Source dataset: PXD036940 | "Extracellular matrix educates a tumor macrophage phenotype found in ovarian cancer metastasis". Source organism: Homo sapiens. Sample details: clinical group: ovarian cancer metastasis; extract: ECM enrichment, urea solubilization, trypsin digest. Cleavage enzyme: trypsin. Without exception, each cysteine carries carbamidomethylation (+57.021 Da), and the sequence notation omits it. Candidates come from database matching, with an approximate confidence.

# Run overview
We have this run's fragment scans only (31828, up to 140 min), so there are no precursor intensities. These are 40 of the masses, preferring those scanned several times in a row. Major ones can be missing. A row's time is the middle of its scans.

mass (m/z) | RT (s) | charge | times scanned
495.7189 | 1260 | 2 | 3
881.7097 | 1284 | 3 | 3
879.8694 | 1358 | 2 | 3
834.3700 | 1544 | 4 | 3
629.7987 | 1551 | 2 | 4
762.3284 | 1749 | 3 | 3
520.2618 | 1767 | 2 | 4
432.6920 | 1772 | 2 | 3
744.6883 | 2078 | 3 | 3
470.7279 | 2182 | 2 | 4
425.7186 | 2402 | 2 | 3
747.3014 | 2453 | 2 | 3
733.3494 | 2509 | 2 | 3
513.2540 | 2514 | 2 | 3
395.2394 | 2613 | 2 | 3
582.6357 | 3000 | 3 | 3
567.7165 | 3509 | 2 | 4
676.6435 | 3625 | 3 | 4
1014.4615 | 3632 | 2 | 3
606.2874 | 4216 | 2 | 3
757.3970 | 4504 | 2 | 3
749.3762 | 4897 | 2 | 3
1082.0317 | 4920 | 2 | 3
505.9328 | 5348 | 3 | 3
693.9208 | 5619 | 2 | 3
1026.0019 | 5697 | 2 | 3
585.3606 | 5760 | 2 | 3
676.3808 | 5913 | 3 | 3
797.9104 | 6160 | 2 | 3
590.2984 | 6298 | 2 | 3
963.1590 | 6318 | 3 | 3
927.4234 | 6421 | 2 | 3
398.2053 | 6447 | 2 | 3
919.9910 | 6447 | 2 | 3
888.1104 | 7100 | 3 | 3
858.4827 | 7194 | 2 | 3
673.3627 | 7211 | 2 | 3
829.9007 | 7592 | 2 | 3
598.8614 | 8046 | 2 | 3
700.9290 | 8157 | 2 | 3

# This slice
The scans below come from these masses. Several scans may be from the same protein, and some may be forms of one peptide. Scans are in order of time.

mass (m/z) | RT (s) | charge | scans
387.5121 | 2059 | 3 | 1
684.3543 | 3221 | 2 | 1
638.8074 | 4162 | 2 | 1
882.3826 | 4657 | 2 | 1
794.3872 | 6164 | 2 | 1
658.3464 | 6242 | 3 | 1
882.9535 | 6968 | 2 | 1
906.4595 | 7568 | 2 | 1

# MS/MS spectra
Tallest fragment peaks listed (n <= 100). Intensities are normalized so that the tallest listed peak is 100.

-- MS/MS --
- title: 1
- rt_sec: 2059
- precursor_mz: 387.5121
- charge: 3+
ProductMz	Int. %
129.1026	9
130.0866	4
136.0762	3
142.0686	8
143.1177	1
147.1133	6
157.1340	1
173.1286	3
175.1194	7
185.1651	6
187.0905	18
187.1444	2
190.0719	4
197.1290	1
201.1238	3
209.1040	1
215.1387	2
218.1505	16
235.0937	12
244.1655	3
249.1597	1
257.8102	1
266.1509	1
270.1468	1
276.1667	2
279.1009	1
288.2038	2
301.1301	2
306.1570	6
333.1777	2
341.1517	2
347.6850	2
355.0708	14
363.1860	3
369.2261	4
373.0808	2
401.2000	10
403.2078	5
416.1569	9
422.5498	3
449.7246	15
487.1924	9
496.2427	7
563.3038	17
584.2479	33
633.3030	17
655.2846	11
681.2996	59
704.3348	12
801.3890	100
Best hit: MMPPAHYDAK (99%)
Protein: Annexin A6 (ANXA6, P08133)
Peak labels: 129.1026 -> y1-H2O | 130.0866 -> y1-NH3 | 136.0762 -> imm(Y) | 147.1133 -> y1 | 201.1238 -> y2-NH3 | 209.1040 -> internal AH | 218.1505 -> y2 | 235.0937 -> a2 | 266.1509 -> internal PPA | 279.1009 -> internal YD | 301.1301 -> internal HY | 306.1570 -> internal PAH | 333.1777 -> y3 | 401.2000 -> y7++ | 403.2078 -> internal PPAH | 416.1569 -> internal HYD | 449.7246 -> y8++ | 487.1924 -> internal AHYD | 496.2427 -> y4 | 584.2479 -> internal PAHYD | 633.3030 -> y5 | 655.2846 -> internal PAHYDA | 681.2996 -> internal PPAHYD | 704.3348 -> y6 | 801.3890 -> y7

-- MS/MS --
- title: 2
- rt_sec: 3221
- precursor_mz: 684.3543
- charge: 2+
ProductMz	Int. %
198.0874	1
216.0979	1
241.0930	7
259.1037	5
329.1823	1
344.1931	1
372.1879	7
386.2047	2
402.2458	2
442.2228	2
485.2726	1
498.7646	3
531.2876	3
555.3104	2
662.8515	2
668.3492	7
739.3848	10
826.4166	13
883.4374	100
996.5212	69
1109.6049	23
Best hit: (+43.01)-SQLLGSAHEVQR (85%)
Protein: Spectrin alpha chain, non-erythrocytic 1 (SPTAN1, Q13813)
Peak labels: 198.0874 -> internal GSA-H2O | 216.0979 -> internal GSA | 241.0930 -> b2-H2O | 259.1037 -> b2 | 329.1823 -> internal LGSA | 344.1931 -> a3 | 372.1879 -> b3 | 402.2458 -> y3 | 442.2228 -> y8++ | 485.2726 -> b4 | 498.7646 -> y9++ | 531.2876 -> y4 | 555.3104 -> y10++ | 668.3492 -> y5 | 739.3848 -> y6 | 826.4166 -> y7 | 883.4374 -> y8 | 996.5212 -> y9 | 1109.6049 -> y10

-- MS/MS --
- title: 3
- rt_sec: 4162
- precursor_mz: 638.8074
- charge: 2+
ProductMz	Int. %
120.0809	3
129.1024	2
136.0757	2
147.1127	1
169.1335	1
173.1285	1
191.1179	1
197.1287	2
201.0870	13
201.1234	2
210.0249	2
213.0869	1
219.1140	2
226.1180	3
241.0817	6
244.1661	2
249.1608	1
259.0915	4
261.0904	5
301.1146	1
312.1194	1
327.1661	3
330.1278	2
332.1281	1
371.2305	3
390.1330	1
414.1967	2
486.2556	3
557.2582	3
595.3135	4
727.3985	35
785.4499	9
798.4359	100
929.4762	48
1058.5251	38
Best hit: KIEDLGAAMEEA (99%)
Protein: Spectrin alpha chain, non-erythrocytic 1 (SPTAN1, Q13813)
Peak labels: 201.0870 -> y2-H2O | 241.0817 -> internal EE-H2O | 259.0915 -> internal EE | 261.0904 -> internal ME | 330.1278 -> y3-H2O | 332.1281 -> internal AME | 371.2305 -> b3 | 390.1330 -> internal MEE | 486.2556 -> b4 | 727.3985 -> b7 | 798.4359 -> b8 | 929.4762 -> b9 | 1058.5251 -> b10

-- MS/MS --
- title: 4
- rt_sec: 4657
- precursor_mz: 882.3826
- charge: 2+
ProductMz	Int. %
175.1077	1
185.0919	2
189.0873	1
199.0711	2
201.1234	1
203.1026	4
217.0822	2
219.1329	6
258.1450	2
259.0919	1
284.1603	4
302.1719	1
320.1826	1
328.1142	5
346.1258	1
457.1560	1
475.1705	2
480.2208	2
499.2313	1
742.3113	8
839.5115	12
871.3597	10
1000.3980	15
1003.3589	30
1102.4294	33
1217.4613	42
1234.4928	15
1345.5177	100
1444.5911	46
Best hit: DTEEEDFHVDQVTTV (99%)
Protein: Alpha-1-antitrypsin (SERPINA1, P01009)
Peak labels: 175.1077 -> internal TT-CO | 185.0919 -> internal TT-H2O | 189.0873 -> a2 | 199.0711 -> b2-H2O | 201.1234 -> y2-H2O | 203.1026 -> internal TT | 217.0822 -> b2 | 219.1329 -> y2 | 259.0919 -> internal EE | 302.1719 -> y3-H2O | 320.1826 -> y3 | 328.1142 -> b3-H2O | 346.1258 -> b3 | 457.1560 -> b4-H2O | 475.1705 -> b4 | 480.2208 -> internal HVDQ | 499.2313 -> internal DFHV | 1003.3589 -> b8 | 1102.4294 -> b9 | 1217.4613 -> b10 | 1345.5177 -> b11 | 1444.5911 -> b12

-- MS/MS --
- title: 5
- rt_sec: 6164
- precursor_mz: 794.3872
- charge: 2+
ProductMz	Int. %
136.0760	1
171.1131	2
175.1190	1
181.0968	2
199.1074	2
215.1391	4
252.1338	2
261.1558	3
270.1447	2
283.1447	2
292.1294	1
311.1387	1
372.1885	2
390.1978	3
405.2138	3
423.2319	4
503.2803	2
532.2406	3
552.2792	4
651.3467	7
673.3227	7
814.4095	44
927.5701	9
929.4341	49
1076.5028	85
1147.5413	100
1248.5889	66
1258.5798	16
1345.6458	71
Best hit: ELPTAFDYVEFTR (99%)
Protein: Spectrin alpha chain, non-erythrocytic 1 (SPTAN1, Q13813)
Peak labels: 136.0760 -> imm(Y) | 171.1131 -> internal PT-CO | 175.1190 -> y1 | 181.0968 -> internal PT-H2O | 199.1074 -> internal PT | 215.1391 -> a2 | 252.1338 -> internal PTA-H2O | 270.1447 -> internal PTA | 423.2319 -> y3 | 532.2406 -> internal PTAFD | 552.2792 -> y4 | 651.3467 -> y5 | 673.3227 -> y11++ | 814.4095 -> y6 | 929.4341 -> y7 | 1076.5028 -> y8 | 1147.5413 -> y9 | 1248.5889 -> y10 | 1345.6458 -> y11

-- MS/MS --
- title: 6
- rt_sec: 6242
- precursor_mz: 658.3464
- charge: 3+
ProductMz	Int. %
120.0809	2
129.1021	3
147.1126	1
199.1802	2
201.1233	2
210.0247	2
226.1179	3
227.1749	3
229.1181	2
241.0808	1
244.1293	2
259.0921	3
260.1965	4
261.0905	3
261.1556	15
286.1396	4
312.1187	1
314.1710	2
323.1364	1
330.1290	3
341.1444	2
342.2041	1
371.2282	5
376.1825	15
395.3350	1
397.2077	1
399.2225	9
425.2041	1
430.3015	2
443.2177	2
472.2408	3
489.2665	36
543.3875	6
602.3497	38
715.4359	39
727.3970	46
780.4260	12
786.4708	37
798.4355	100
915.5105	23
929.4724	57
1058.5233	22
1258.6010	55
Relative to scan 3, the neutral mass is about 696.42 Da heavier. Recurring here: that scan's b3, b7, b8, b9 and b10.
Best hit: KIEDLGAAMEEALILDNK (99%)
Protein: Spectrin alpha chain, non-erythrocytic 1 (SPTAN1, Q13813)
Peak labels: 129.1021 -> y1-H2O | 147.1126 -> y1 | 199.1802 -> internal LI-CO | 201.1233 -> internal DL-CO | 227.1749 -> internal LI | 229.1181 -> internal DL | 241.0808 -> internal EE-H2O | 244.1293 -> y2-NH3 | 259.0921 -> internal EE | 261.0905 -> internal ME | 261.1556 -> y2 | 286.1396 -> internal DLG | 312.1187 -> internal EEA-H2O | 314.1710 -> internal EAL | 330.1290 -> internal EEA | 342.2041 -> internal ILD | 371.2282 -> b3 | 376.1825 -> y3 | 472.2408 -> y4-NH3 | 489.2665 -> y4 | 602.3497 -> y5 | 715.4359 -> y6 | 727.3970 -> b7 | 780.4260 -> b8-H2O | 786.4708 -> y7 | 798.4355 -> b8 | 915.5105 -> y8 | 929.4724 -> b9 | 1058.5233 -> b10 | 1258.6010 -> b12

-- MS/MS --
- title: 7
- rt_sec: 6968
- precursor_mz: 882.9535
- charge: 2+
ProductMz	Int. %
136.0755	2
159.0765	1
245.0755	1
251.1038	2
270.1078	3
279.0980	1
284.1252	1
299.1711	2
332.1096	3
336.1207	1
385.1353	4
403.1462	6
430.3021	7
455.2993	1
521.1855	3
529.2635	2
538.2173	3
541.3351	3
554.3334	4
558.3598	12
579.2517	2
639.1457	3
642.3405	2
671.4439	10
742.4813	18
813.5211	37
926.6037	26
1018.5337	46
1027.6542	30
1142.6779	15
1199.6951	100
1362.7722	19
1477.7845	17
Best hit: ASEDYGDTLAAIQGLLK (99%)
Protein: Spectrin alpha chain, non-erythrocytic 1 (SPTAN1, Q13813)
Peak labels: 136.0755 -> imm(Y) | 159.0765 -> b2 | 245.0755 -> internal ED | 251.1038 -> internal DY-CO | 270.1078 -> b3-H2O | 279.0980 -> internal DY | 299.1711 -> internal IQG | 332.1096 -> internal SED | 336.1207 -> internal DYG | 385.1353 -> b4-H2O | 403.1462 -> b4 | 430.3021 -> y4 | 541.3351 -> y5-NH3 | 558.3598 -> y5 | 671.4439 -> y6 | 742.4813 -> y7 | 813.5211 -> y8 | 926.6037 -> y9 | 1027.6542 -> y10 | 1142.6779 -> y11 | 1199.6951 -> y12 | 1362.7722 -> y13 | 1477.7845 -> y14

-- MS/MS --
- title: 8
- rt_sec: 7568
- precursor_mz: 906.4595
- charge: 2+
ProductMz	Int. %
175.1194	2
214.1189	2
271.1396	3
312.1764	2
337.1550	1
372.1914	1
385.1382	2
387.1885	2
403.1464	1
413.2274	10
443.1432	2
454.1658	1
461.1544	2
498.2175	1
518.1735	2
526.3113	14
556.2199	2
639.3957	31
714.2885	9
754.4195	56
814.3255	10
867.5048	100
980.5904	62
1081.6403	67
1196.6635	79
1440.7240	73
Best hit: (+43.01)-GLGTDEDTIIDIITHR (90%)
Protein: Annexin A6 (ANXA6, P08133)
Peak labels: 175.1194 -> y1 | 214.1189 -> b2 | 271.1396 -> b3 | 312.1764 -> y2 | 372.1914 -> b4 | 387.1885 -> internal LGTD | 403.1464 -> internal GTDE | 413.2274 -> y3 | 461.1544 -> internal TDED | 526.3113 -> y4 | 639.3957 -> y5 | 754.4195 -> y6 | 814.3255 -> b8-H2O | 867.5048 -> y7 | 980.5904 -> y8 | 1081.6403 -> y9 | 1196.6635 -> y10 | 1440.7240 -> y12

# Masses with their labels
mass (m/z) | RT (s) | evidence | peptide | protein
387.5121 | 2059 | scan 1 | MMPPAHYDAK | ANXA6
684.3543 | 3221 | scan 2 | (+43.01)-SQLLGSAHEVQR | SPTAN1
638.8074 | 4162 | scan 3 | KIEDLGAAMEEA | SPTAN1
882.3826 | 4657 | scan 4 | DTEEEDFHVDQVTTV | SERPINA1
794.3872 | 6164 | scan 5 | ELPTAFDYVEFTR | SPTAN1
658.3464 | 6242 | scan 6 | KIEDLGAAMEEALILDNK | SPTAN1
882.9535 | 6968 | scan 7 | ASEDYGDTLAAIQGLLK | SPTAN1
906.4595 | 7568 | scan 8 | (+43.01)-GLGTDEDTIIDIITHR | ANXA6

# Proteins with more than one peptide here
- Scans 1 and 8: 2 peptides of Annexin A6 (ANXA6, P08133). These scans cover residues 378-393 and 433-442 of its 673 residues.
- Scans 2, 3, 5, 6 and 7: 5 peptides of Spectrin alpha chain, non-erythrocytic 1 (SPTAN1, Q13813). These scans cover residues 1226-1237, 1894-1910, 2264-2281 and 2455-2467 of its 2472 residues.